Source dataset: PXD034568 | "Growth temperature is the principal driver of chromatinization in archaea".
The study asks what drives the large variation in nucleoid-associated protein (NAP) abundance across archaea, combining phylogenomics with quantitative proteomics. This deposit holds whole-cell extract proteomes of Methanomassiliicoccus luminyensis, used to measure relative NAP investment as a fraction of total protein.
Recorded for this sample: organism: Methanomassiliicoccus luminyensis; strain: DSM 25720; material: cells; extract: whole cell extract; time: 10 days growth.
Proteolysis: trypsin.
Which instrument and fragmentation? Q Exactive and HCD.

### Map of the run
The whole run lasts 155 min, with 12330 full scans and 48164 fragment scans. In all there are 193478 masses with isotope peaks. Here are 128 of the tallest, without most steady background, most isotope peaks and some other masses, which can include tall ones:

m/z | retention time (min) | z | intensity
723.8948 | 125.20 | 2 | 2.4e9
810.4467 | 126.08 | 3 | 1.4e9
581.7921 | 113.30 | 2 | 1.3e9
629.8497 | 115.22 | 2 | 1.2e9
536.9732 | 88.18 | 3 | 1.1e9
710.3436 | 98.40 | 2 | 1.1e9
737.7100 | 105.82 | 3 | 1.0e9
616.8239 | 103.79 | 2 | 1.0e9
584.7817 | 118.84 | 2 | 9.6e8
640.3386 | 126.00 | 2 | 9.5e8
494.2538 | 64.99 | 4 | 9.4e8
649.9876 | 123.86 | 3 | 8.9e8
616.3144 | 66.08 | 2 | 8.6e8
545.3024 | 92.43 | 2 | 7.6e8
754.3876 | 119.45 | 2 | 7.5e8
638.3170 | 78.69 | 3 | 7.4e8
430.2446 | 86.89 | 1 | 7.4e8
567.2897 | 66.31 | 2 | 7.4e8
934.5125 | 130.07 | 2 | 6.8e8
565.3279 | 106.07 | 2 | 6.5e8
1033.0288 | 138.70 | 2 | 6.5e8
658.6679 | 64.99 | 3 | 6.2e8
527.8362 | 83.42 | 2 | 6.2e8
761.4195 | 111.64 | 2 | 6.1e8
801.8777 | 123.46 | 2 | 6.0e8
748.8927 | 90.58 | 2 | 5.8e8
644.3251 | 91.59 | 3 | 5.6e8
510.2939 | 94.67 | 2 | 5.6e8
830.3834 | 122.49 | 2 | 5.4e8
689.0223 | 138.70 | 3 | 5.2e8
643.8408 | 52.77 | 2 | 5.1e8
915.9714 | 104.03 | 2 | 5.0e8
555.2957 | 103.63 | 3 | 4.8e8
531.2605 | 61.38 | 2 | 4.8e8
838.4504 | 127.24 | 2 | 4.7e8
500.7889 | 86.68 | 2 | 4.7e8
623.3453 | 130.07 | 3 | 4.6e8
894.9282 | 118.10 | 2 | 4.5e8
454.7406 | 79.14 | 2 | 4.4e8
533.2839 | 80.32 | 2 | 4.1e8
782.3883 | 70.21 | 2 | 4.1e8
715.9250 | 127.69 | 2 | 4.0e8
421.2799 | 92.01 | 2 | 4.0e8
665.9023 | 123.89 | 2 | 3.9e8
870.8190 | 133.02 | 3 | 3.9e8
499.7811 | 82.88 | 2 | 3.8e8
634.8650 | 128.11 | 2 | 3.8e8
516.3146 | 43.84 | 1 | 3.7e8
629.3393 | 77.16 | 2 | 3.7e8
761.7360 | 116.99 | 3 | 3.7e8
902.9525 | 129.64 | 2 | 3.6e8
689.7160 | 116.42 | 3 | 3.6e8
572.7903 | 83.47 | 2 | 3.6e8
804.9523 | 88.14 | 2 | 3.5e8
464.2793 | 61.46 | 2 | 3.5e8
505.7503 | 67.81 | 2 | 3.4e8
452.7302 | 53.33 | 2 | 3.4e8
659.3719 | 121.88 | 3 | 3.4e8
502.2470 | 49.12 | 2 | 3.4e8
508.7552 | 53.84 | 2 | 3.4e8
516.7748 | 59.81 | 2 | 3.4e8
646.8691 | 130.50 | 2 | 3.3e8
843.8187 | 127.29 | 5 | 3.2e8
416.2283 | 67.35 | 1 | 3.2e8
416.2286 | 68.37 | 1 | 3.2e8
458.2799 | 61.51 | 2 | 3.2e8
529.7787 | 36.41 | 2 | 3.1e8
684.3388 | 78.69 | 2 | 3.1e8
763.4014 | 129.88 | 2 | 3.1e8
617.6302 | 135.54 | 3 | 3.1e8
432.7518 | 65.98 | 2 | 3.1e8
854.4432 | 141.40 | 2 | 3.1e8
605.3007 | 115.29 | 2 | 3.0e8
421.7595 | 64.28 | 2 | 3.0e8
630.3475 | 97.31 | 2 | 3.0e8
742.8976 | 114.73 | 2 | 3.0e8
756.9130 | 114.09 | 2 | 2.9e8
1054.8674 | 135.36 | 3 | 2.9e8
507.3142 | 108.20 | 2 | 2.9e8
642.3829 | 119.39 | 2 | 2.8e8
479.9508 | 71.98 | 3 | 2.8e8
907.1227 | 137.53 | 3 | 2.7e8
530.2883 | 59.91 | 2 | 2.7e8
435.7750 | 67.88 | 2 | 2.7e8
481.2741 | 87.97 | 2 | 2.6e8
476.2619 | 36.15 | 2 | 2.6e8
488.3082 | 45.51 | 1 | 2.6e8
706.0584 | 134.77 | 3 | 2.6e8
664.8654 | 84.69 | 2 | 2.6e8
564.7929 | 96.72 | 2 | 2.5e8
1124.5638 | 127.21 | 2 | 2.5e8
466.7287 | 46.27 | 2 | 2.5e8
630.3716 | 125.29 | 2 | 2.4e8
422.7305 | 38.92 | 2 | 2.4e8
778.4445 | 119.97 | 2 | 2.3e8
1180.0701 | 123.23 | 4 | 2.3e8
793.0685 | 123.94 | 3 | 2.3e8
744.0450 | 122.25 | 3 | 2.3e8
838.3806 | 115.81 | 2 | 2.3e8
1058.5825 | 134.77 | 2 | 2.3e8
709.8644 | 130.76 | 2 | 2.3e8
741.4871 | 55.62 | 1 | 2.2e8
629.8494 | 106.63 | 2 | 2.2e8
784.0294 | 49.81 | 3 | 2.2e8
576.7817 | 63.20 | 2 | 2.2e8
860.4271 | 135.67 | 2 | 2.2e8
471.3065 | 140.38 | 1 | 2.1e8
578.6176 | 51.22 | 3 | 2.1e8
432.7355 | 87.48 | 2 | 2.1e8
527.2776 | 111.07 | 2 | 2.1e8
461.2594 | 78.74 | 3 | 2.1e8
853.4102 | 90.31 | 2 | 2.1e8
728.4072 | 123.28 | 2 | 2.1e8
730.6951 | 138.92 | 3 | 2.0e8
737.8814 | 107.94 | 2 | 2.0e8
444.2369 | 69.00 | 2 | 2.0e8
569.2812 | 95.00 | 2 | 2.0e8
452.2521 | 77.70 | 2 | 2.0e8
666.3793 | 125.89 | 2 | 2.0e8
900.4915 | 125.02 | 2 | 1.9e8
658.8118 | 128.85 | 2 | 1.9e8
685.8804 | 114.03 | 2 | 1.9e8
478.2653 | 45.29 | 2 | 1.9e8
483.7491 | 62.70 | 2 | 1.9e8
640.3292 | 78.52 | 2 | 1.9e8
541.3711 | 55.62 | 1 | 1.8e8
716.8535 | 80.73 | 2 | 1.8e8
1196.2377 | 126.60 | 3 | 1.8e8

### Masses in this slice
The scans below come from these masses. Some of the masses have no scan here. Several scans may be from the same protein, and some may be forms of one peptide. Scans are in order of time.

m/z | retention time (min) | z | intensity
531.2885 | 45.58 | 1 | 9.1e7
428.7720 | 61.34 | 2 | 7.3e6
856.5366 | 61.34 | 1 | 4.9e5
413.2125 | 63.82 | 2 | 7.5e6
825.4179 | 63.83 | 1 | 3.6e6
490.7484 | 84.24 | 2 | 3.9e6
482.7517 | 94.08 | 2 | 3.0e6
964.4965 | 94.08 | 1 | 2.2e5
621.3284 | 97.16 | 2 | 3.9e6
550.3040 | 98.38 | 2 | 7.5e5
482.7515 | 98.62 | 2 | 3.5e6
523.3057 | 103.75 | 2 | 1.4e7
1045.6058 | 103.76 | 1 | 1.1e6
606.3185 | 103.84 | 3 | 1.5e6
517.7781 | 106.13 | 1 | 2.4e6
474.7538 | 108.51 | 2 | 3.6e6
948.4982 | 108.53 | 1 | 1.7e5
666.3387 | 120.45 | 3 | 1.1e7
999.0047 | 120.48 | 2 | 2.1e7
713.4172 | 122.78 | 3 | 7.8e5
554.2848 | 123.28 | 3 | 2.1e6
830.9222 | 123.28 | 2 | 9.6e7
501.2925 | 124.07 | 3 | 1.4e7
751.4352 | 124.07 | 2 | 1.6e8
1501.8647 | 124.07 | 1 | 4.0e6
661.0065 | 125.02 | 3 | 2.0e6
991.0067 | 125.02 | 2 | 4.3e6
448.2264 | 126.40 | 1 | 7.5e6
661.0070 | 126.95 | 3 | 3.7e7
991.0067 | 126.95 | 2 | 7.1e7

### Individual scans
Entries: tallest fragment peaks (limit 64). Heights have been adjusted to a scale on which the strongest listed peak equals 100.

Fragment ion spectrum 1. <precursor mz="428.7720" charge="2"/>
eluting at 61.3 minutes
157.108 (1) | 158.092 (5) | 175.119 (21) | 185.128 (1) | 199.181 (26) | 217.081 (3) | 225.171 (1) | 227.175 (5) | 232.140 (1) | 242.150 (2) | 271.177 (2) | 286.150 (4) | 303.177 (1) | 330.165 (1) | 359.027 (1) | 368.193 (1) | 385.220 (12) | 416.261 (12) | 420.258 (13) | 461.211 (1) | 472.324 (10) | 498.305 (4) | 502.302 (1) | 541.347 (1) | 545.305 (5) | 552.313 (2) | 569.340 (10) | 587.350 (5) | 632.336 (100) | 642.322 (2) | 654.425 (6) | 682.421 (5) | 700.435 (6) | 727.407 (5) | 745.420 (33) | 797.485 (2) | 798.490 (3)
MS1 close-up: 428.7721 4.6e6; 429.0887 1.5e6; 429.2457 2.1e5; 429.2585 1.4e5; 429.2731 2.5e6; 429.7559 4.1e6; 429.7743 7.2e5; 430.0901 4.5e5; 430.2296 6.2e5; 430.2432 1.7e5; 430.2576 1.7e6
Peaks accounted for: y1+ +R at 175.119, y4+ +IAL at 472.324, y5+ +D at 587.350, y6+ +L at 700.435, b3+ +RLD at 385.220, b4+ +I at 498.305, b5+ +A at 569.340, b6+ +L at 682.421, y1-H2O+ at 157.108, y1-NH3+ at 158.092, y2-NH3+ at 271.177, b3-NH3+ at 368.193, b5-NH3+ at 552.313, a5+ at 541.347, a6+ at 654.425, p-NH3++ at 420.258
Proposed sequence: RLDIALR (99%)
Protein: Small ribosomal subunit protein uS7 (rps7, U5Q581, Methanomassiliicoccus intestinalis)

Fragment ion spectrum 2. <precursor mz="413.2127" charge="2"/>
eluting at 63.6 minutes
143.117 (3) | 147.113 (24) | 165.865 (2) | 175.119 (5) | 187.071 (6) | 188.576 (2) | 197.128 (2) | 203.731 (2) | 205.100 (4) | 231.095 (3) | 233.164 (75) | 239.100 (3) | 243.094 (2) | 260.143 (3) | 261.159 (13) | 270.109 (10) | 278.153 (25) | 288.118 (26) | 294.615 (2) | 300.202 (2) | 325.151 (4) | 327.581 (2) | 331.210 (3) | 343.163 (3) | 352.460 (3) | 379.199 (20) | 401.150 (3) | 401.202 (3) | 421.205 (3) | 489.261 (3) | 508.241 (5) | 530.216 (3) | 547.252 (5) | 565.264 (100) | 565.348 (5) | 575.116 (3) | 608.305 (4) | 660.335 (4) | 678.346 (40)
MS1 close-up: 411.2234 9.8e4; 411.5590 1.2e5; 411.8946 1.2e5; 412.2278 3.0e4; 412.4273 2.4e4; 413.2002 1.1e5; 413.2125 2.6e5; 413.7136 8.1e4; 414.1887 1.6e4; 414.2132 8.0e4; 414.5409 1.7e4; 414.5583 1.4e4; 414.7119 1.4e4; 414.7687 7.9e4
Peaks accounted for: y1+ +K at 147.113, y2+ +M at 278.153, y3+ +T at 379.199, y4+ +E at 508.241, y5+ +G at 565.264, y6+ +L at 678.346, b2+ +FL at 261.159, y2-H2O+ at 260.143, y5-H2O+ at 547.252, y6-H2O+ at 660.335, a2+ at 233.164, internal GE at 187.071, internal ET at 231.095, internal GET-H2O at 270.109, internal GET at 288.118, internal LGET at 401.202
Proposed sequence: FLGETMK (99%)
Protein: A-type ATP synthase subunit B (atpB, R9T4G3, Methanomassiliicoccus intestinalis)

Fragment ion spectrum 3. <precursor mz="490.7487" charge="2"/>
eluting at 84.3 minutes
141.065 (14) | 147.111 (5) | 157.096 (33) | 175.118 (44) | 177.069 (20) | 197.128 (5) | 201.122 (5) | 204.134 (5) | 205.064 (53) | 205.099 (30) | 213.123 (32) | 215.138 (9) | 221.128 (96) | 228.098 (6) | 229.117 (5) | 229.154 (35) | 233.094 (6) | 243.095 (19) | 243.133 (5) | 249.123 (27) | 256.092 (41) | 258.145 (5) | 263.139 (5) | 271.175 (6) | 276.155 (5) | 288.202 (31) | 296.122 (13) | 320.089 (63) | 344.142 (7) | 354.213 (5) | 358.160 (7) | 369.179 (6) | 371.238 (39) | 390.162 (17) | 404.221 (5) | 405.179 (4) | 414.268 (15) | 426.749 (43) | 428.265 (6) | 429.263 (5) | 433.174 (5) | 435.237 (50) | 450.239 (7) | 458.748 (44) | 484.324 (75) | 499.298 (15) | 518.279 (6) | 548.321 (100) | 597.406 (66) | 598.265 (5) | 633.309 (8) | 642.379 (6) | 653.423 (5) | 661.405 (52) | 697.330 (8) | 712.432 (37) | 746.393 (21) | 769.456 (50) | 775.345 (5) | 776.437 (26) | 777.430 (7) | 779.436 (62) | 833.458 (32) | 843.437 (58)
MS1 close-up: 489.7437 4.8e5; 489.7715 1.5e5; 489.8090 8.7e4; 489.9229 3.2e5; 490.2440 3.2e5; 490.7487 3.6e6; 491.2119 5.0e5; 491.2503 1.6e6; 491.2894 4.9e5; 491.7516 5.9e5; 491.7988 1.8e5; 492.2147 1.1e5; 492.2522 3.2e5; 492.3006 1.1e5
Peaks accounted for: y1+ +R at 175.118, y2+ +L at 288.202, y3+ +M(ox) at 435.237, y4+ +L at 548.321, y5+ +I at 661.405, y6+ +D at 776.437, y7+ +G at 833.458, b2+ +M(ox)G at 205.064, b3+ +D at 320.089, b4+ +I at 433.174, y2-NH3+ at 271.175, y3-CH4SO+ at 371.238, y4-CH4SO+ at 484.324, y5-CH4SO+ at 597.406, y6-CH4SO+ at 712.432, y7-CH4SO+ at 769.456, b2-CH4SO+ at 141.065, b3-CH4SO+ at 256.092, b4-CH4SO+ at 369.179, a2+ at 177.069, a4+ at 405.179, p-CH4SO++ at 458.748
Proposed sequence: M(ox)GDILM(ox)LR (99%)
Protein: Small ribosomal subunit protein eS28 (rps28e, R9T8F8, Methanomassiliicoccus intestinalis)

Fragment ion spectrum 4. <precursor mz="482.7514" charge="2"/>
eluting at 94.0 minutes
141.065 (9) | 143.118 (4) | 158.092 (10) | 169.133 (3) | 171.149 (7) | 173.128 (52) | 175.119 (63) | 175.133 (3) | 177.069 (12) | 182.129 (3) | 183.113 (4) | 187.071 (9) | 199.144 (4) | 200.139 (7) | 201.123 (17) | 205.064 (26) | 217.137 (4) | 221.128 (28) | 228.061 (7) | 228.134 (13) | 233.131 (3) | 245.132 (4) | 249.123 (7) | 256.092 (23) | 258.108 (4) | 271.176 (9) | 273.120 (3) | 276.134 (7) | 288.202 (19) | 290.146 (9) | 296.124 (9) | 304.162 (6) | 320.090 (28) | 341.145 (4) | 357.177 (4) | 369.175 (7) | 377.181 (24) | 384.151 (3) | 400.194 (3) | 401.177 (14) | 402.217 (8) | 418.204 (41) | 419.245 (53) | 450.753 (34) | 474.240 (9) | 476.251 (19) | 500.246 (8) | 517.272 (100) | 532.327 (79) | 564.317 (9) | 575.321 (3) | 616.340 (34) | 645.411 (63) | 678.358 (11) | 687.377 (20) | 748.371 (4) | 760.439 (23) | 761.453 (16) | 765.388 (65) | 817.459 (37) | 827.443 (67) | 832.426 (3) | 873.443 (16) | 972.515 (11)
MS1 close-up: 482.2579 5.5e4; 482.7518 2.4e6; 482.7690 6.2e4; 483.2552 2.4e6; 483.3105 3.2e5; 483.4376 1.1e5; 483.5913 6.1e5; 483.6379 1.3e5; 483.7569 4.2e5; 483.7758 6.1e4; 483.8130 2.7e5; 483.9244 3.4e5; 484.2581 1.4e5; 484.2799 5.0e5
Compared with scan 3, this peptide measures about 15.99 Da lighter. The peaks in common include that scan's b2+, b3+, y1+ and y2+. Shifted by that mass: that scan's y3+ to 419.245, y4+ to 532.327, y5+ to 645.411, y6+ to 760.439, y7+ to 817.459.
Peaks accounted for: y1+ +R at 175.119, y2+ +L at 288.202, y3+ +M at 419.245, y4+ +L at 532.327, y5+ +I at 645.411, y6+ +D at 760.439, y7+ +G at 817.459, b2+ +M(ox)G at 205.064, b3+ +D at 320.090, y1-NH3+ at 158.092, y2-NH3+ at 271.176, y3-NH3+ at 402.217, b2-CH4SO+ at 141.065, b3-CH4SO+ at 256.092, b4-CH4SO+ at 369.175, a2+ at 177.069, p-CH4SO++ at 450.753, p-NH3++ at 474.240
Proposed sequence: M(ox)GDILMLR (99%)
Protein: Small ribosomal subunit protein eS28 (rps28e, R9T8F8, Methanomassiliicoccus intestinalis)

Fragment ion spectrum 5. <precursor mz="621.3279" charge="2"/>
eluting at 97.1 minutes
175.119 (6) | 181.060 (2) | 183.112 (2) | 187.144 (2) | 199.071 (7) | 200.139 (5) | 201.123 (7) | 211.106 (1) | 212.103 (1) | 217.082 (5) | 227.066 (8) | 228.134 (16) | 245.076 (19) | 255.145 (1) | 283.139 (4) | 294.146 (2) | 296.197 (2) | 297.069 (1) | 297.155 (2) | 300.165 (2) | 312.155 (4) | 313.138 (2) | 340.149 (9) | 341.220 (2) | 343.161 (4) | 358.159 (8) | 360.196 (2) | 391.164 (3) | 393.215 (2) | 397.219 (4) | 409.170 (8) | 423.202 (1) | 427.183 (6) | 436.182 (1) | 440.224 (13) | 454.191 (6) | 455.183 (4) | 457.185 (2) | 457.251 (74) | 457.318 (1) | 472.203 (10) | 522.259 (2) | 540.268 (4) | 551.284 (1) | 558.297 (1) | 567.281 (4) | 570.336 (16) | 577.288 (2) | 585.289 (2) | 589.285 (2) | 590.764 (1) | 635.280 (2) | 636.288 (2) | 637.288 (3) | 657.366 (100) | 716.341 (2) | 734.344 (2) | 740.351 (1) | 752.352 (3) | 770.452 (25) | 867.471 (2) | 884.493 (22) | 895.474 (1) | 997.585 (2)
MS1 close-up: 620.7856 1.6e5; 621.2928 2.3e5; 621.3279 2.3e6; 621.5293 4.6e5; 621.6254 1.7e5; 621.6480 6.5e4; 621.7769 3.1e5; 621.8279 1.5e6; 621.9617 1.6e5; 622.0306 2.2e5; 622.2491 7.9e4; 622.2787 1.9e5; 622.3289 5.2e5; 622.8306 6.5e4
Peaks accounted for: y1+ +R at 175.119, y4+ +GGA at 360.196, y5+ +P at 457.251, y6+ +I at 570.336, y7+ +S at 657.366, y8+ +I at 770.452, y9+ +N at 884.493, y10+ +L at 997.585, b2+ +ED at 245.076, b3+ +L at 358.159, b4+ +N at 472.203, b5+ +I at 585.289, y5-NH3+ at 440.224, y9-NH3+ at 867.471, b2-H2O+ at 227.066, b3-H2O+ at 340.149, b4-H2O+ at 454.191, b5-H2O+ at 567.281, a2+ at 217.082, internal IS-H2O at 183.112, internal LN-CO at 200.139, internal IS at 201.123, internal PGG at 212.103, internal LN at 228.134, internal PGGA at 283.139, internal LNI at 341.220, internal DLN at 343.161
Proposed sequence: EDLNISIPGGAR (99%)
Protein: Glutamyl-tRNA(Gln) amidotransferase subunit E (gatE, R9T977, Methanomassiliicoccus intestinalis)

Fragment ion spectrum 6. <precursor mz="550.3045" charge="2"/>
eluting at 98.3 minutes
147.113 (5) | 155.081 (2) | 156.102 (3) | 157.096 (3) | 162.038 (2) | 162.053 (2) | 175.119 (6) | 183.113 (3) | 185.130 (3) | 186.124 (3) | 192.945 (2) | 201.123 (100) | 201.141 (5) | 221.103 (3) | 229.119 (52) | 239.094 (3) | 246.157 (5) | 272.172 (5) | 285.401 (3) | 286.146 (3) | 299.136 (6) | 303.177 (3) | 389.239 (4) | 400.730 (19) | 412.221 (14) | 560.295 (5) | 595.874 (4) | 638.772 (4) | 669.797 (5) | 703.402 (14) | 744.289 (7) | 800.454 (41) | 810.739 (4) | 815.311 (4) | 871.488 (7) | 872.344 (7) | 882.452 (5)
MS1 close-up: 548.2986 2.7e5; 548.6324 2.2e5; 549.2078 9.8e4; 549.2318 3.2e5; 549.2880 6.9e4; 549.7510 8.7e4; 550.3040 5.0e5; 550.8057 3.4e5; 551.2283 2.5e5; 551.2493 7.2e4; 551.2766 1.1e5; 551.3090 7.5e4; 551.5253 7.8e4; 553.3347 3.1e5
Peaks accounted for: none
Proposed sequence: unidentified

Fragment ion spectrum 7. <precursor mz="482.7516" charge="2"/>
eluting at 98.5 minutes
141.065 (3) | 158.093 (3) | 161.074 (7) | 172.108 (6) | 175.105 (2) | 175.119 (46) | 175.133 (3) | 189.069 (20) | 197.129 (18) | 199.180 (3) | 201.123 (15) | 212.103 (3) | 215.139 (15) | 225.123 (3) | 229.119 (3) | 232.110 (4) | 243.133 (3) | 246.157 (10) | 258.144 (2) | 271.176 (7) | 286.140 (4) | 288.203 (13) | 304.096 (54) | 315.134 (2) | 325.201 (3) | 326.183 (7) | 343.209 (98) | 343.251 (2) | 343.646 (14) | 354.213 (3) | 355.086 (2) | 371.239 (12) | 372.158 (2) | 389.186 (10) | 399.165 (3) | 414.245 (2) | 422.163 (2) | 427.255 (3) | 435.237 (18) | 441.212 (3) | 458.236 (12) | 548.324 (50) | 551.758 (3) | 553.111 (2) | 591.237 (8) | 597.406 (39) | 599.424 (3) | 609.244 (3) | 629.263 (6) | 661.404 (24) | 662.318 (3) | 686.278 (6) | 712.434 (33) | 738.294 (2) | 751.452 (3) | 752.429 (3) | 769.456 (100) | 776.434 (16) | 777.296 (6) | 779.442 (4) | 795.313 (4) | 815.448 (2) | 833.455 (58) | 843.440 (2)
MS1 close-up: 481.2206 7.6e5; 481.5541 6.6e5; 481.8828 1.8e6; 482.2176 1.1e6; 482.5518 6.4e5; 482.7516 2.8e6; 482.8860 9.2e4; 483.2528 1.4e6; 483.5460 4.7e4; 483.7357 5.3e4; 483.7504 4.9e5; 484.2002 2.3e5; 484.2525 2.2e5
Compared with scan 3, this peptide measures about 15.99 Da lighter. Recurring here: scan 3's y1+, y2+, y3+, y4+, y5+, y6+ and y7+. Shifted by that mass: scan 3's b2+ to 189.069, b3+ to 304.096.
Peaks accounted for: y1+ +R at 175.119, y2+ +L at 288.203, y3+ +M(ox) at 435.237, y4+ +L at 548.324, y5+ +I at 661.404, y6+ +D at 776.434, y7+ +G at 833.455, b2+ +MG at 189.069, b3+ +D at 304.096, y1-NH3+ at 158.093, y2-NH3+ at 271.176, y3-CH4SO+ at 371.239, y5-CH4SO+ at 597.406, y6-CH4SO+ at 712.434, y7-CH4SO+ at 769.456, y7-H2O+ at 815.448, b4-H2O+ at 399.165, a2+ at 161.074, internal GDI at 286.140
Proposed sequence: MGDILM(ox)LR (99%)
Protein: Small ribosomal subunit protein eS28 (rps28e, R9T8F8, Methanomassiliicoccus intestinalis)

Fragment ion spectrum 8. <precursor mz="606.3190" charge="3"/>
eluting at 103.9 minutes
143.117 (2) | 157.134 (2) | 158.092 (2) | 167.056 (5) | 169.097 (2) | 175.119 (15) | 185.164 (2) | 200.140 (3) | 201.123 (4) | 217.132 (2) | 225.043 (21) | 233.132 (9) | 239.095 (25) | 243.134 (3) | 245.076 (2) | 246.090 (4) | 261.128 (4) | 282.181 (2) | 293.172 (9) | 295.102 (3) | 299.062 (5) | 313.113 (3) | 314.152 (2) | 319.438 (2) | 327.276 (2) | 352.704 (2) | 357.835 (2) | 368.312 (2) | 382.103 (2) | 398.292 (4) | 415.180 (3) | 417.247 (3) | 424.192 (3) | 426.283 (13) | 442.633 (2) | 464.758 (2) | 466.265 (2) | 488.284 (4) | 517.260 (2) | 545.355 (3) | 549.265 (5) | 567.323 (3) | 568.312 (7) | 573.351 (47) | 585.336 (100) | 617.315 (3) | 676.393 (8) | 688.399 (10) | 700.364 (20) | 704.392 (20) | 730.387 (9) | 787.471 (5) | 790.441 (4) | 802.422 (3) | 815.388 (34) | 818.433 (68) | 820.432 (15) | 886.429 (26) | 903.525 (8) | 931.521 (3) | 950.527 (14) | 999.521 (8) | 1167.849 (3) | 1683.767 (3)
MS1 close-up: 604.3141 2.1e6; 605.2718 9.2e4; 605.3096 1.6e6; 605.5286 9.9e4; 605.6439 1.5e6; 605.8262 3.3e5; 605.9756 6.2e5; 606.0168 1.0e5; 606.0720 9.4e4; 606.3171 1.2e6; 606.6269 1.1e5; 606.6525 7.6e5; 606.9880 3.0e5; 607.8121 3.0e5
Peaks accounted for: y1+ +R at 175.119, y3+ +IE at 417.247, y4+ +A at 488.284, y5+ +P at 585.336, y5++ at 293.172, y6+ +D at 700.364, y7+ +D at 815.388, y8+ +A at 886.429, y9+ +L at 999.521, b4+ at 426.283, b5+ +F at 573.351, b6+ +M at 704.392, b6++ at 352.704, b7+ +N at 818.433, b8+ +L at 931.521, b8++ at 466.265, y1-NH3+ at 158.092, y5-H2O+ at 567.323, y5-NH3+ at 568.312, a5+ at 545.355, a6+ at 676.393, a7+ at 790.441, a8+ at 903.525, internal PA at 169.097, internal IE at 243.134, internal MN at 246.090, internal PAI at 282.181, internal LADD at 415.180
Proposed sequence: RAVVFMNLADDPAIER (99%)
Protein: A-type ATP synthase subunit B (atpB, R9T4G3, Methanomassiliicoccus intestinalis)

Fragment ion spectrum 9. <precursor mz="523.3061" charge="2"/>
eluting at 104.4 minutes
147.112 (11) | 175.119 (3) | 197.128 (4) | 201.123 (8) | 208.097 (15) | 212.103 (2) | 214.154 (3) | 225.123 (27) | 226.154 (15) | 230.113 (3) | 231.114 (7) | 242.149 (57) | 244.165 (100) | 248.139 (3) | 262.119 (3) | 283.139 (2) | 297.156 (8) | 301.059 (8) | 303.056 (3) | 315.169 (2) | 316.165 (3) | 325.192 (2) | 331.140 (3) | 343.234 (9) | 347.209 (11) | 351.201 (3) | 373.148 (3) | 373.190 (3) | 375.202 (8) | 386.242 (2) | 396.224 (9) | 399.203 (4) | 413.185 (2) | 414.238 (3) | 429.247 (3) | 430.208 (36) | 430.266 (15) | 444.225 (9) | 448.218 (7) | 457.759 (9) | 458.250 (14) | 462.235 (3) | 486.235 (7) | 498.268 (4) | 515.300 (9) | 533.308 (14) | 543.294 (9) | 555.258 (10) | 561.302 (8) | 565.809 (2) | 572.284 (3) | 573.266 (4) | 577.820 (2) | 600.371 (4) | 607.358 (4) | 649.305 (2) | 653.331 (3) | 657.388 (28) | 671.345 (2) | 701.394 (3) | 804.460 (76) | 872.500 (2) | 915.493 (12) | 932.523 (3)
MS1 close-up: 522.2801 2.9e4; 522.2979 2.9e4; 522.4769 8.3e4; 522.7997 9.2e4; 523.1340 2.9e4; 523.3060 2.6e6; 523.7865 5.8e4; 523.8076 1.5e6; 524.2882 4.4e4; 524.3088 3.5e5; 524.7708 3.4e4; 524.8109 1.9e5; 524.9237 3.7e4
Peaks accounted for: y1+ +K at 147.112, y2+ +P at 244.165, y3+ +V at 343.234, y4+ +S at 430.266, y6+ +GI at 600.371, y7+ +G at 657.388, y8+ +F at 804.460, y9+ +Q at 932.523, b2+ +LQ at 242.149, y2-H2O+ at 226.154, y9-NH3+ at 915.493, y9-H2O++ at 457.759, y9-NH3++ at 458.250, b2-NH3+ at 225.123, b5-NH3+ at 486.235, a2+ at 214.154, internal VP at 197.128, internal IS at 201.123, internal FGG at 262.119, internal FGGI at 375.202
Proposed sequence: LQFGGISVPK (99%)
Protein: Small ribosomal subunit protein uS7 (rps7, U5Q581, Methanomassiliicoccus intestinalis)

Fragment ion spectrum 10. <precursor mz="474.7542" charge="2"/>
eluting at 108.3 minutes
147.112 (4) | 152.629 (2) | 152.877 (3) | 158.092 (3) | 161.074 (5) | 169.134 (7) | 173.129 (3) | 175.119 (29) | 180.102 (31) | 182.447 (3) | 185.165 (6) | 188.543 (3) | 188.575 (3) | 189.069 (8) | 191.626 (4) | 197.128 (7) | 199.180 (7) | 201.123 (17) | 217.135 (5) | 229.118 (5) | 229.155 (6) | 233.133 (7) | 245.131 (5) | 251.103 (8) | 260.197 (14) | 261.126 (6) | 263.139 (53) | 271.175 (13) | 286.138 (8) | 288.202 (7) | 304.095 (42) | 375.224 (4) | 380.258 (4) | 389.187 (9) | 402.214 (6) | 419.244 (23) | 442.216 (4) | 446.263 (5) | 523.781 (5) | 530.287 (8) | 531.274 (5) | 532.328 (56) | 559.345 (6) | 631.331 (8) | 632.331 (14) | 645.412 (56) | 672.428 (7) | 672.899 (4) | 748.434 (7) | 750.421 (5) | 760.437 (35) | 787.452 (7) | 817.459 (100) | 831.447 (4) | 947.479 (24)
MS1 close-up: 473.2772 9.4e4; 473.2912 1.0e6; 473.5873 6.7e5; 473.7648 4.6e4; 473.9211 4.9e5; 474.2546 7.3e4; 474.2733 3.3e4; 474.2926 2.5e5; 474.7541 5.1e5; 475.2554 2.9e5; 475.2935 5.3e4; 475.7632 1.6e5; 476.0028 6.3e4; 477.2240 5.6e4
Against scan 4, this peptide measures about 15.99 Da lighter. Recurring here: scan 4's y1+, y2+, y3+, y4+, y5+, y6+ and y7+. Moved by the same mass: that scan's b2+ to 189.069, b3+ to 304.095.
Peaks accounted for: y1+ +R at 175.119, y2+ +L at 288.202, y3+ +M at 419.244, y4+ +L at 532.328, y5+ +I at 645.412, y6+ +D at 760.437, y7+ +G at 817.459, b2+ +MG at 189.069, b3+ +D at 304.095, y1-NH3+ at 158.092, y2-NH3+ at 271.175, y3-NH3+ at 402.214, a2+ at 161.074, internal DI-CO at 201.123, internal LM-CO at 217.135, internal DI at 229.118, internal LM at 245.131, internal GDI at 286.138
Proposed sequence: MGDILMLR (99%)
Protein: Small ribosomal subunit protein eS28 (rps28e, R9T8F8, Methanomassiliicoccus intestinalis)

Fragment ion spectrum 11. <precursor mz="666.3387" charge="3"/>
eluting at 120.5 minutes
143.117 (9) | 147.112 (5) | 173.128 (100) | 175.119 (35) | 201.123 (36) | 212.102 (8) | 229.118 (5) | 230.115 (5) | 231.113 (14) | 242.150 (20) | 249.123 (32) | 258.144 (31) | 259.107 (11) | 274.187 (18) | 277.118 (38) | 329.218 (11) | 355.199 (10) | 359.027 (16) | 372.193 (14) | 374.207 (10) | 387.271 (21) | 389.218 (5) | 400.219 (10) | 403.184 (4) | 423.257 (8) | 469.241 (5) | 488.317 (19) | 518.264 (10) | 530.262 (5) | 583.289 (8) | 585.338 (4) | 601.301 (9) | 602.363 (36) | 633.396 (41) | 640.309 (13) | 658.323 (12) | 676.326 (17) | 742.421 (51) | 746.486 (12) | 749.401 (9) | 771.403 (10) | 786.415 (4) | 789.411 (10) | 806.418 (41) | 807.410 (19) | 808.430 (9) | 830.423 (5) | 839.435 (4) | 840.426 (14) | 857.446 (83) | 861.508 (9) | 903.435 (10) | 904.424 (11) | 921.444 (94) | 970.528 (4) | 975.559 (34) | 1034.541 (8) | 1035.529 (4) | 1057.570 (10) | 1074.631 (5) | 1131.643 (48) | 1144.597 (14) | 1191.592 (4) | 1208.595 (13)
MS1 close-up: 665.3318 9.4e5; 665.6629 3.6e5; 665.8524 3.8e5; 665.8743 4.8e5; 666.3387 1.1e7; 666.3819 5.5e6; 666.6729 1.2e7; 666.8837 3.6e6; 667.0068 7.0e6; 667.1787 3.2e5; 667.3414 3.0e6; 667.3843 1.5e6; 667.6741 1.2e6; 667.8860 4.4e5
Peaks accounted for: y1+ +R at 175.119, y2+ +V at 274.187, y3+ +L at 387.271, y4+ +T at 488.317, y5+ +N at 602.363, y6+ +M(ox) at 749.401, y7+ +G at 806.418, y8+ +D at 921.444, y9+ +I at 1034.541, y11+ +SS at 1208.595, b2+ +EF at 277.118, b4+ +IQ at 518.264, b6+ +TG at 676.326, b7+ +I at 789.411, b11+ at 1191.592, y5-NH3+ at 585.338, y7-CH4SO+ at 742.421, y8-CH4SO+ at 857.446, y8-H2O+ at 903.435, y8-NH3+ at 904.424, y9-CH4SO+ at 970.528, y10-CH4SO+ at 1057.570, y11-CH4SO+ at 1144.597, b2-H2O+ at 259.107, b3-H2O+ at 372.193, b5-H2O+ at 601.301, b6-H2O+ at 658.323, b7-H2O+ at 771.403, a2+ at 249.123, internal IS-CO at 173.128, internal IS at 201.123, internal QT-H2O at 212.102, internal ID at 229.118, internal QT at 230.115, internal IQ at 242.150, internal GIS at 258.144, internal FIQ at 389.218, internal IQTG at 400.219, internal SSID at 403.184
Proposed sequence: EFIQTGISSIDGM(ox)NTLVR (99%)
Protein: A-type ATP synthase subunit B (atpB, R9T4G3, Methanomassiliicoccus intestinalis)

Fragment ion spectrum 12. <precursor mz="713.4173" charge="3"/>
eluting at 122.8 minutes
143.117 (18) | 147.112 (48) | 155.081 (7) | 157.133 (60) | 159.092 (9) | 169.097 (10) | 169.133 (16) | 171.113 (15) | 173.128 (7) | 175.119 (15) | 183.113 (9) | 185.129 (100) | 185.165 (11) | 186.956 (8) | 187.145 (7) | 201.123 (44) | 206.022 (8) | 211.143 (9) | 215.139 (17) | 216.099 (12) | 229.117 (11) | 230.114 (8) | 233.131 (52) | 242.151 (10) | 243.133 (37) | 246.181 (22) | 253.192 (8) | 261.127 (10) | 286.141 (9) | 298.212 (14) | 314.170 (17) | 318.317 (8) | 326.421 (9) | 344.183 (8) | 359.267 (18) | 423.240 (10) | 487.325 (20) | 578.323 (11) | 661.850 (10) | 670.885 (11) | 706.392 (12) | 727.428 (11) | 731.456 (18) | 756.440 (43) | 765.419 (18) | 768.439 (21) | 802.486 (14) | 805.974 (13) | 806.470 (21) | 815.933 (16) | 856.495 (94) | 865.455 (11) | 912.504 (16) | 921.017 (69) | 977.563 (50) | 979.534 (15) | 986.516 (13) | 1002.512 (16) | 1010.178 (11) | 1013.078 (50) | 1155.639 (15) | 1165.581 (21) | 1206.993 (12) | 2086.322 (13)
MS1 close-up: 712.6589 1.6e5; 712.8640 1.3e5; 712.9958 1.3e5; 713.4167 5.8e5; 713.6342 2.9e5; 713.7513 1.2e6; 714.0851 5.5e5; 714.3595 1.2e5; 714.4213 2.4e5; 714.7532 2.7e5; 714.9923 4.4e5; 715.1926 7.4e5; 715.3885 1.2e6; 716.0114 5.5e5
Peaks accounted for: y1+ +K at 147.112, y2+ +V at 246.181, y3+ +L at 359.267, y5+ +GA at 487.325, y7+ +ML at 731.456, y8+ +A at 802.486, y16++ at 805.974, y17++ +T at 856.495, y18++ +E at 921.017, y19++ +L at 977.563, y20++ +A at 1013.078, b2+ +IA at 185.129, b3+ +L at 298.212, y18-NH3++ at 912.504, a2+ at 157.133, internal IG-CO at 143.117, internal IG at 171.113, internal TI-CO at 187.145, internal PL at 211.143, internal TI at 215.139, internal NT at 216.099, internal LGA at 242.151, internal LE at 243.133, internal ALE at 314.170, internal LET at 344.183, y16++ M+1 at 806.470
Proposed sequence: IALETIGK(me)PLANTAMLGALVK (75%)
Protein: pyruvate synthase (MMINT_03640, R9T5E1, Methanomassiliicoccus intestinalis), if the peptide is right

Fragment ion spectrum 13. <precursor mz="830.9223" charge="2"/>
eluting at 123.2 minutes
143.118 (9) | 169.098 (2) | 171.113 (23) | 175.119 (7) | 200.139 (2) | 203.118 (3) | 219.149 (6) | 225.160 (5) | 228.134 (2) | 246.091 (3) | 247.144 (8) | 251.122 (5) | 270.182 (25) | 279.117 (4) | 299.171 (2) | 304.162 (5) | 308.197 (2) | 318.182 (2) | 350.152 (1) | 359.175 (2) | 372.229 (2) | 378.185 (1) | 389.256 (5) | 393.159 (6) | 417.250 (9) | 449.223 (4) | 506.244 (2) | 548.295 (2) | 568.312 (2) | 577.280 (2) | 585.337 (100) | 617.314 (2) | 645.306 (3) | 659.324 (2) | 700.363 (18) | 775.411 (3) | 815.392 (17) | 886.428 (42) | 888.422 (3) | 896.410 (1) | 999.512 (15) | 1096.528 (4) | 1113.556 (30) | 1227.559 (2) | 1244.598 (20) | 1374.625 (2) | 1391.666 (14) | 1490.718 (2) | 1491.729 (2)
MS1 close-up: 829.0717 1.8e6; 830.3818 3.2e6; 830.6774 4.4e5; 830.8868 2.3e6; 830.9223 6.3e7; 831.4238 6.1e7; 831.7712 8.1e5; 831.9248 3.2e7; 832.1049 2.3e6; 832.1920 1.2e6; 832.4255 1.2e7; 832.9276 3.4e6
Against scan 8, this peptide measures about 156.11 Da lighter. The peaks in common include scan 8's y1+, y5+, y6+, y7+, y8+ and y9+. Shifted by that mass: scan 8's b4+ to 270.182 (b3+ here), b5+ to 417.250 (b4+ here), b6+ to 548.295 (b5+ here), b8+ to 775.411 (b7+ here).
Peaks accounted for: y1+ +R at 175.119, y2+ +E at 304.162, y5+ +PAI at 585.337, y6+ +D at 700.363, y7+ +D at 815.392, y8+ +A at 886.428, y9+ +L at 999.512, y10+ +N at 1113.556, y12+ +FM at 1391.666, b2+ +AV at 171.113, b3+ +V at 270.182, b4+ +F at 417.250, b5+ +M at 548.295, b7+ +NL at 775.411, b12+ at 1244.598, y5-NH3+ at 568.312, y10-NH3+ at 1096.528, b6-NH3+ at 645.306, a2+ at 143.118, a4+ at 389.256, internal PA at 169.098, internal NL-CO at 200.139, internal VF-CO at 219.149, internal NL at 228.134, internal MN at 246.091, internal VF at 247.144, internal FM-CO at 251.122, internal FM at 279.117, internal NLA at 299.171, internal MNL at 359.175, internal VFM at 378.185, internal FMN at 393.159, internal FMNL at 506.244
Proposed sequence: AVVFMNLADDPAIER (99%)
Protein: A-type ATP synthase subunit B (atpB, R9T4G3, Methanomassiliicoccus intestinalis)

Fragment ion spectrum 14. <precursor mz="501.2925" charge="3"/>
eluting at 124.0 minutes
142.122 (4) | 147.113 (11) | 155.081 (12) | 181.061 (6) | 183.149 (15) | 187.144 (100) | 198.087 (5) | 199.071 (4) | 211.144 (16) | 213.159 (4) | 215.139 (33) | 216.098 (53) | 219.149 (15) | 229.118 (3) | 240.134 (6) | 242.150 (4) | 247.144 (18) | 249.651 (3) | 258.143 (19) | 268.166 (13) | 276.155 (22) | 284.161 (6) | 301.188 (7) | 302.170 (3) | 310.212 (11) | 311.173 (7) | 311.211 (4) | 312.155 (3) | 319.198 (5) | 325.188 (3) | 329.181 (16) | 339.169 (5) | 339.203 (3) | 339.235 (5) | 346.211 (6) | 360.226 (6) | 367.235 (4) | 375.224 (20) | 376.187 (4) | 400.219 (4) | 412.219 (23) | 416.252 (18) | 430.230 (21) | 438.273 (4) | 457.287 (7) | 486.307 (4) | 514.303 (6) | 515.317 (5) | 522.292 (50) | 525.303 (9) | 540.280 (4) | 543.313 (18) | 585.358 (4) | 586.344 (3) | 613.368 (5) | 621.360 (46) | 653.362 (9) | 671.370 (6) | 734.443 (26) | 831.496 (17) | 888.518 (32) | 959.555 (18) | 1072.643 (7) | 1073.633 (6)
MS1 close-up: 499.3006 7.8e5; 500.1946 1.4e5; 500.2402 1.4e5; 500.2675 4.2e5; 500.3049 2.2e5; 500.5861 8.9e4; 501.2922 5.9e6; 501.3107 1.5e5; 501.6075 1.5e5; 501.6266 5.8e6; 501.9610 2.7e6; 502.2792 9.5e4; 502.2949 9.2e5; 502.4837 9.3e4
Peaks accounted for: y1+ +K at 147.113, y2+ +E at 276.155, y3+ +V at 375.224, y4+ +F at 522.292, y5+ +V at 621.360, y6+ +L at 734.443, y7+ +P at 831.496, y7++ at 416.252, y8+ +G at 888.518, y9+ +A at 959.555, y10+ +I at 1072.643, b2+ +TI at 215.139, b3+ +S at 302.170, b4+ +Q at 430.230, b5+ +I at 543.313, b7+ +AG at 671.370, y2-H2O+ at 258.143, b3-H2O+ at 284.161, b4-H2O+ at 412.219, b5-H2O+ at 525.303, b7-H2O+ at 653.362, a2+ at 187.144, a5+ at 515.317, internal GP at 155.081, internal PL-CO at 183.149, internal SQ-H2O at 198.087, internal PL at 211.144, internal LV at 213.159, internal SQ at 216.098, internal VF-CO at 219.149, internal VE at 229.118, internal QI at 242.150, internal VF at 247.144, internal GPL at 268.166, internal PLV at 310.212, internal ISQ-H2O at 311.173, internal ISQ at 329.181, internal IAGP at 339.203, internal VFV at 346.211, internal LVF at 360.226, internal GPLV at 367.235, internal FVE at 376.187, internal SQIA at 400.219
Proposed sequence: TISQIAGPLVFVEK (99%)
Protein: A-type ATP synthase subunit B (atpB, R9T4G3, Methanomassiliicoccus intestinalis)

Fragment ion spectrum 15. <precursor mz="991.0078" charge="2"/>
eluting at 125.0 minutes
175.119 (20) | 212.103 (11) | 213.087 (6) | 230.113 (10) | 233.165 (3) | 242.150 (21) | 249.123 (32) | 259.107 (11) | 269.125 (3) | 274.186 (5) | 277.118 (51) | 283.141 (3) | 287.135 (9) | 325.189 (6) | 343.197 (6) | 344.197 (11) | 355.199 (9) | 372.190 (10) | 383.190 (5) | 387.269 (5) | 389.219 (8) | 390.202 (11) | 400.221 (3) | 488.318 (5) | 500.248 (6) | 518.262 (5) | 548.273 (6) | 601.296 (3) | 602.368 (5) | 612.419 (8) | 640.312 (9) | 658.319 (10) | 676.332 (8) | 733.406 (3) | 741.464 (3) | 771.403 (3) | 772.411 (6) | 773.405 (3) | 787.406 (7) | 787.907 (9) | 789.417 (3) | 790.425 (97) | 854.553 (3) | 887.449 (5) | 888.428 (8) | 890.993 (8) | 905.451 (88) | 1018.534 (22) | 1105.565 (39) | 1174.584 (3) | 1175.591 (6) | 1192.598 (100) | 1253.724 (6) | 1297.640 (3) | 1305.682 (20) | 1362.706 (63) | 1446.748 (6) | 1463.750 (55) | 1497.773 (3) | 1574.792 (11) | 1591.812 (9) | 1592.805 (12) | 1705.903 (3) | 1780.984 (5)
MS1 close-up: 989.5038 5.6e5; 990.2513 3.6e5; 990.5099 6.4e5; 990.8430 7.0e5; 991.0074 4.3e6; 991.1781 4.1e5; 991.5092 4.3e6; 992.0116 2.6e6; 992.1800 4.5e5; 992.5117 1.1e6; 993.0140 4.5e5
Relative to scan 11, the neutral mass is about 15.99 Da lighter. Shared peaks include that scan's b4+, b6+, b7+, y1+, y2+, y3+, y4+ and y5+. Shifted by that mass: that scan's y6+ to 733.406, y7+ to 790.425, y8+ to 905.451, y9+ to 1018.534, y11+ to 1192.598.
Peaks accounted for: y1+ +R at 175.119, y2+ +V at 274.186, y3+ +L at 387.269, y4+ +T at 488.318, y5+ +N at 602.368, y6+ +M at 733.406, y7+ +G at 790.425, y8+ +D at 905.451, y9+ +I at 1018.534, y10+ +S at 1105.565, y11+ +S at 1192.598, y12+ +I at 1305.682, y13+ +G at 1362.706, y14+ +T at 1463.750, y15+ +Q at 1591.812, b2+ +EF at 277.118, b3+ +I at 390.202, b4+ +Q at 518.262, b6+ +TG at 676.332, b7+ +I at 789.417, y7-H2O+ at 772.411, y7-NH3+ at 773.405, y8-H2O+ at 887.449, y8-NH3+ at 888.428, y15-NH3+ at 1574.792, y15-H2O++ at 787.406, b2-H2O+ at 259.107, b3-H2O+ at 372.190, b4-H2O+ at 500.248, b5-H2O+ at 601.296, b6-H2O+ at 658.319, b7-H2O+ at 771.403, a2+ at 249.123, internal QT-H2O at 212.103, internal QT at 230.113, internal IQ at 242.150, internal QTG-H2O at 269.125, internal QTG at 287.135, internal IQT-H2O at 325.189, internal IQT at 343.197, internal FIQ at 389.219, internal IQTG at 400.221, y15-H2O++ M+1 at 787.907, y15+ M+1 at 1592.805
Proposed sequence: EFIQTGISSIDGMNTLVR (99%)
Protein: A-type ATP synthase subunit B (atpB, R9T4G3, Methanomassiliicoccus intestinalis)

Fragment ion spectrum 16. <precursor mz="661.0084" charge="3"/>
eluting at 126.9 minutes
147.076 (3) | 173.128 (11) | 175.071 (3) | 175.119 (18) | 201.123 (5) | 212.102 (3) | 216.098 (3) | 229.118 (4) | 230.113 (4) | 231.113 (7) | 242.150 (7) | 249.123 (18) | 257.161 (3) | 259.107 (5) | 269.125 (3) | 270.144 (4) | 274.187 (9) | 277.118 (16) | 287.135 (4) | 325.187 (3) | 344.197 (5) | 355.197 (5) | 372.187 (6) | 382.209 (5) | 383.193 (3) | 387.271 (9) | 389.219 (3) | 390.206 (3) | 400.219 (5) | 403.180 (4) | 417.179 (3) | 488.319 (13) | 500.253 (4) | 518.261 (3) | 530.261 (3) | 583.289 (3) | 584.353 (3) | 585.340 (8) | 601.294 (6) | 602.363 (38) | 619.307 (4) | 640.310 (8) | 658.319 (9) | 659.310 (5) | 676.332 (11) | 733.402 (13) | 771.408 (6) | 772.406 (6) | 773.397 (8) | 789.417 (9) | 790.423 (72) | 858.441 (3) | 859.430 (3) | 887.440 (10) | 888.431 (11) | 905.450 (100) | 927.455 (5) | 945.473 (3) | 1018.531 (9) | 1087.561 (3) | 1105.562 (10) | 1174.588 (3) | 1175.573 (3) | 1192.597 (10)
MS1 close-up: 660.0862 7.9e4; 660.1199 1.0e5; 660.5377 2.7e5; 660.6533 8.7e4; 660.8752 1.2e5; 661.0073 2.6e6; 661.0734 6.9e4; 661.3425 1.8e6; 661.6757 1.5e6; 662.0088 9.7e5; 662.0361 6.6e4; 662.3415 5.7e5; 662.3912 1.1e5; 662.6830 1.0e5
Same neutral mass as scan 15, at another charge, but 2 min later. Recurring here: that scan's y4+, y5+, y6+, y7+, y8+, y9+, y10+ and y11+.
Peaks accounted for: y1+ +R at 175.119, y2+ +V at 274.187, y3+ +L at 387.271, y4+ +T at 488.319, y5+ +N at 602.363, y6+ +M at 733.402, y7+ +G at 790.423, y8+ +D at 905.450, y9+ +I at 1018.531, y10+ +S at 1105.562, y11+ +S at 1192.597, b2+ +EF at 277.118, b3+ +I at 390.206, b4+ +Q at 518.261, b5+ +T at 619.307, b6+ +G at 676.332, b7+ +I at 789.417, y2-NH3+ at 257.161, y5-H2O+ at 584.353, y5-NH3+ at 585.340, y7-H2O+ at 772.406, y7-NH3+ at 773.397, y8-H2O+ at 887.440, y8-NH3+ at 888.431, y10-H2O+ at 1087.561, y11-H2O+ at 1174.588, y11-NH3+ at 1175.573, b2-H2O+ at 259.107, b4-H2O+ at 500.253, b5-H2O+ at 601.294, b6-H2O+ at 658.319, b6-NH3+ at 659.310, b7-H2O+ at 771.408, b8-H2O+ at 858.441, b9-H2O+ at 945.473, a2+ at 249.123, internal SS-CO at 147.076, internal IS-CO at 173.128, internal SS at 175.071, internal IS at 201.123, internal QT-H2O at 212.102, internal NT at 216.098, internal ID at 229.118, internal QT at 230.113, internal IQ at 242.150, internal QTG-H2O at 269.125, internal QTG at 287.135, internal FIQ at 389.219, internal IQTG at 400.219, internal SSID at 403.180, internal IDGM at 417.179
Proposed sequence: EFIQTGISSIDGMNTLVR (99%)
Protein: A-type ATP synthase subunit B (atpB, R9T4G3, Methanomassiliicoccus intestinalis)

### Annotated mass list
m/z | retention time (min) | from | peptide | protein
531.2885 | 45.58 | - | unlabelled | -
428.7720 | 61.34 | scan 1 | RLDIALR | rps7
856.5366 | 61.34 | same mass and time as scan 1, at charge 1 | RLDIALR | rps7
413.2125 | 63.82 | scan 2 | FLGETMK | atpB
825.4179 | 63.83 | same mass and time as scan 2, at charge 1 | FLGETMK | atpB
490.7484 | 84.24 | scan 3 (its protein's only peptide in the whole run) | M(ox)GDILM(ox)LR | rps28e (rests on one peptide)
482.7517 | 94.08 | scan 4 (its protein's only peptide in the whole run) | M(ox)GDILMLR | rps28e (rests on one peptide)
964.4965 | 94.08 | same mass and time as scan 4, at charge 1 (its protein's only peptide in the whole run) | M(ox)GDILMLR | rps28e (rests on one peptide)
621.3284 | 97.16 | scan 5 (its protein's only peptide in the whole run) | EDLNISIPGGAR | gatE (rests on one peptide)
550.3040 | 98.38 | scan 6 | unlabelled | -
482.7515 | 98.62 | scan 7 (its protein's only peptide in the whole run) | MGDILM(ox)LR | rps28e (rests on one peptide)
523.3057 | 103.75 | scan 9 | LQFGGISVPK | rps7
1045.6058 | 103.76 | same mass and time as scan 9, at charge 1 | LQFGGISVPK | rps7
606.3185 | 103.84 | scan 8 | RAVVFMNLADDPAIER | atpB
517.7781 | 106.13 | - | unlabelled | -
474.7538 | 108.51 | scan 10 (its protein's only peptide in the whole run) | MGDILMLR | rps28e (rests on one peptide)
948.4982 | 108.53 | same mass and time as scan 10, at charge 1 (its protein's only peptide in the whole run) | MGDILMLR | rps28e (rests on one peptide)
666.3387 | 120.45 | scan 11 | EFIQTGISSIDGM(ox)NTLVR | atpB
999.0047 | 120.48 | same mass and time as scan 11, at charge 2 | EFIQTGISSIDGM(ox)NTLVR | atpB
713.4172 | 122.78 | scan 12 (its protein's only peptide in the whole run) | IALETIGK(me)PLANTAMLGALVK (uncertain) | pyruvate synthase (R9T5E1), if the peptide is right (rests on one peptide)
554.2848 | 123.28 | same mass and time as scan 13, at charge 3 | AVVFMNLADDPAIER | atpB
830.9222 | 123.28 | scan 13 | AVVFMNLADDPAIER | atpB
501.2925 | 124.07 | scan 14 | TISQIAGPLVFVEK | atpB
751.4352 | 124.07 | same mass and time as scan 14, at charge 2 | TISQIAGPLVFVEK | atpB
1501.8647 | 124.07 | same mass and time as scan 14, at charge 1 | TISQIAGPLVFVEK | atpB
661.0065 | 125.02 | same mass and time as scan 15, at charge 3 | EFIQTGISSIDGMNTLVR | atpB
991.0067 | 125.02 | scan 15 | EFIQTGISSIDGMNTLVR | atpB
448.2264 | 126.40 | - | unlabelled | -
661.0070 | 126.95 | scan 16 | EFIQTGISSIDGMNTLVR | atpB
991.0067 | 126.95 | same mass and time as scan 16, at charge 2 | EFIQTGISSIDGMNTLVR | atpB

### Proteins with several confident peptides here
- Scans 1 and 9: 2 peptides of Small ribosomal subunit protein uS7 (rps7, U5Q581, Methanomassiliicoccus intestinalis). These scans cover residues 119-128 and 137-143 of its 195 residues.
- Scans 2, 8, 11, 13, 14, 15 and 16: 5 peptides of A-type ATP synthase subunit B (atpB, R9T4G3, Methanomassiliicoccus intestinalis). These scans cover residues 10-23, 74-80, 128-145 and 208-223 of its 463 residues.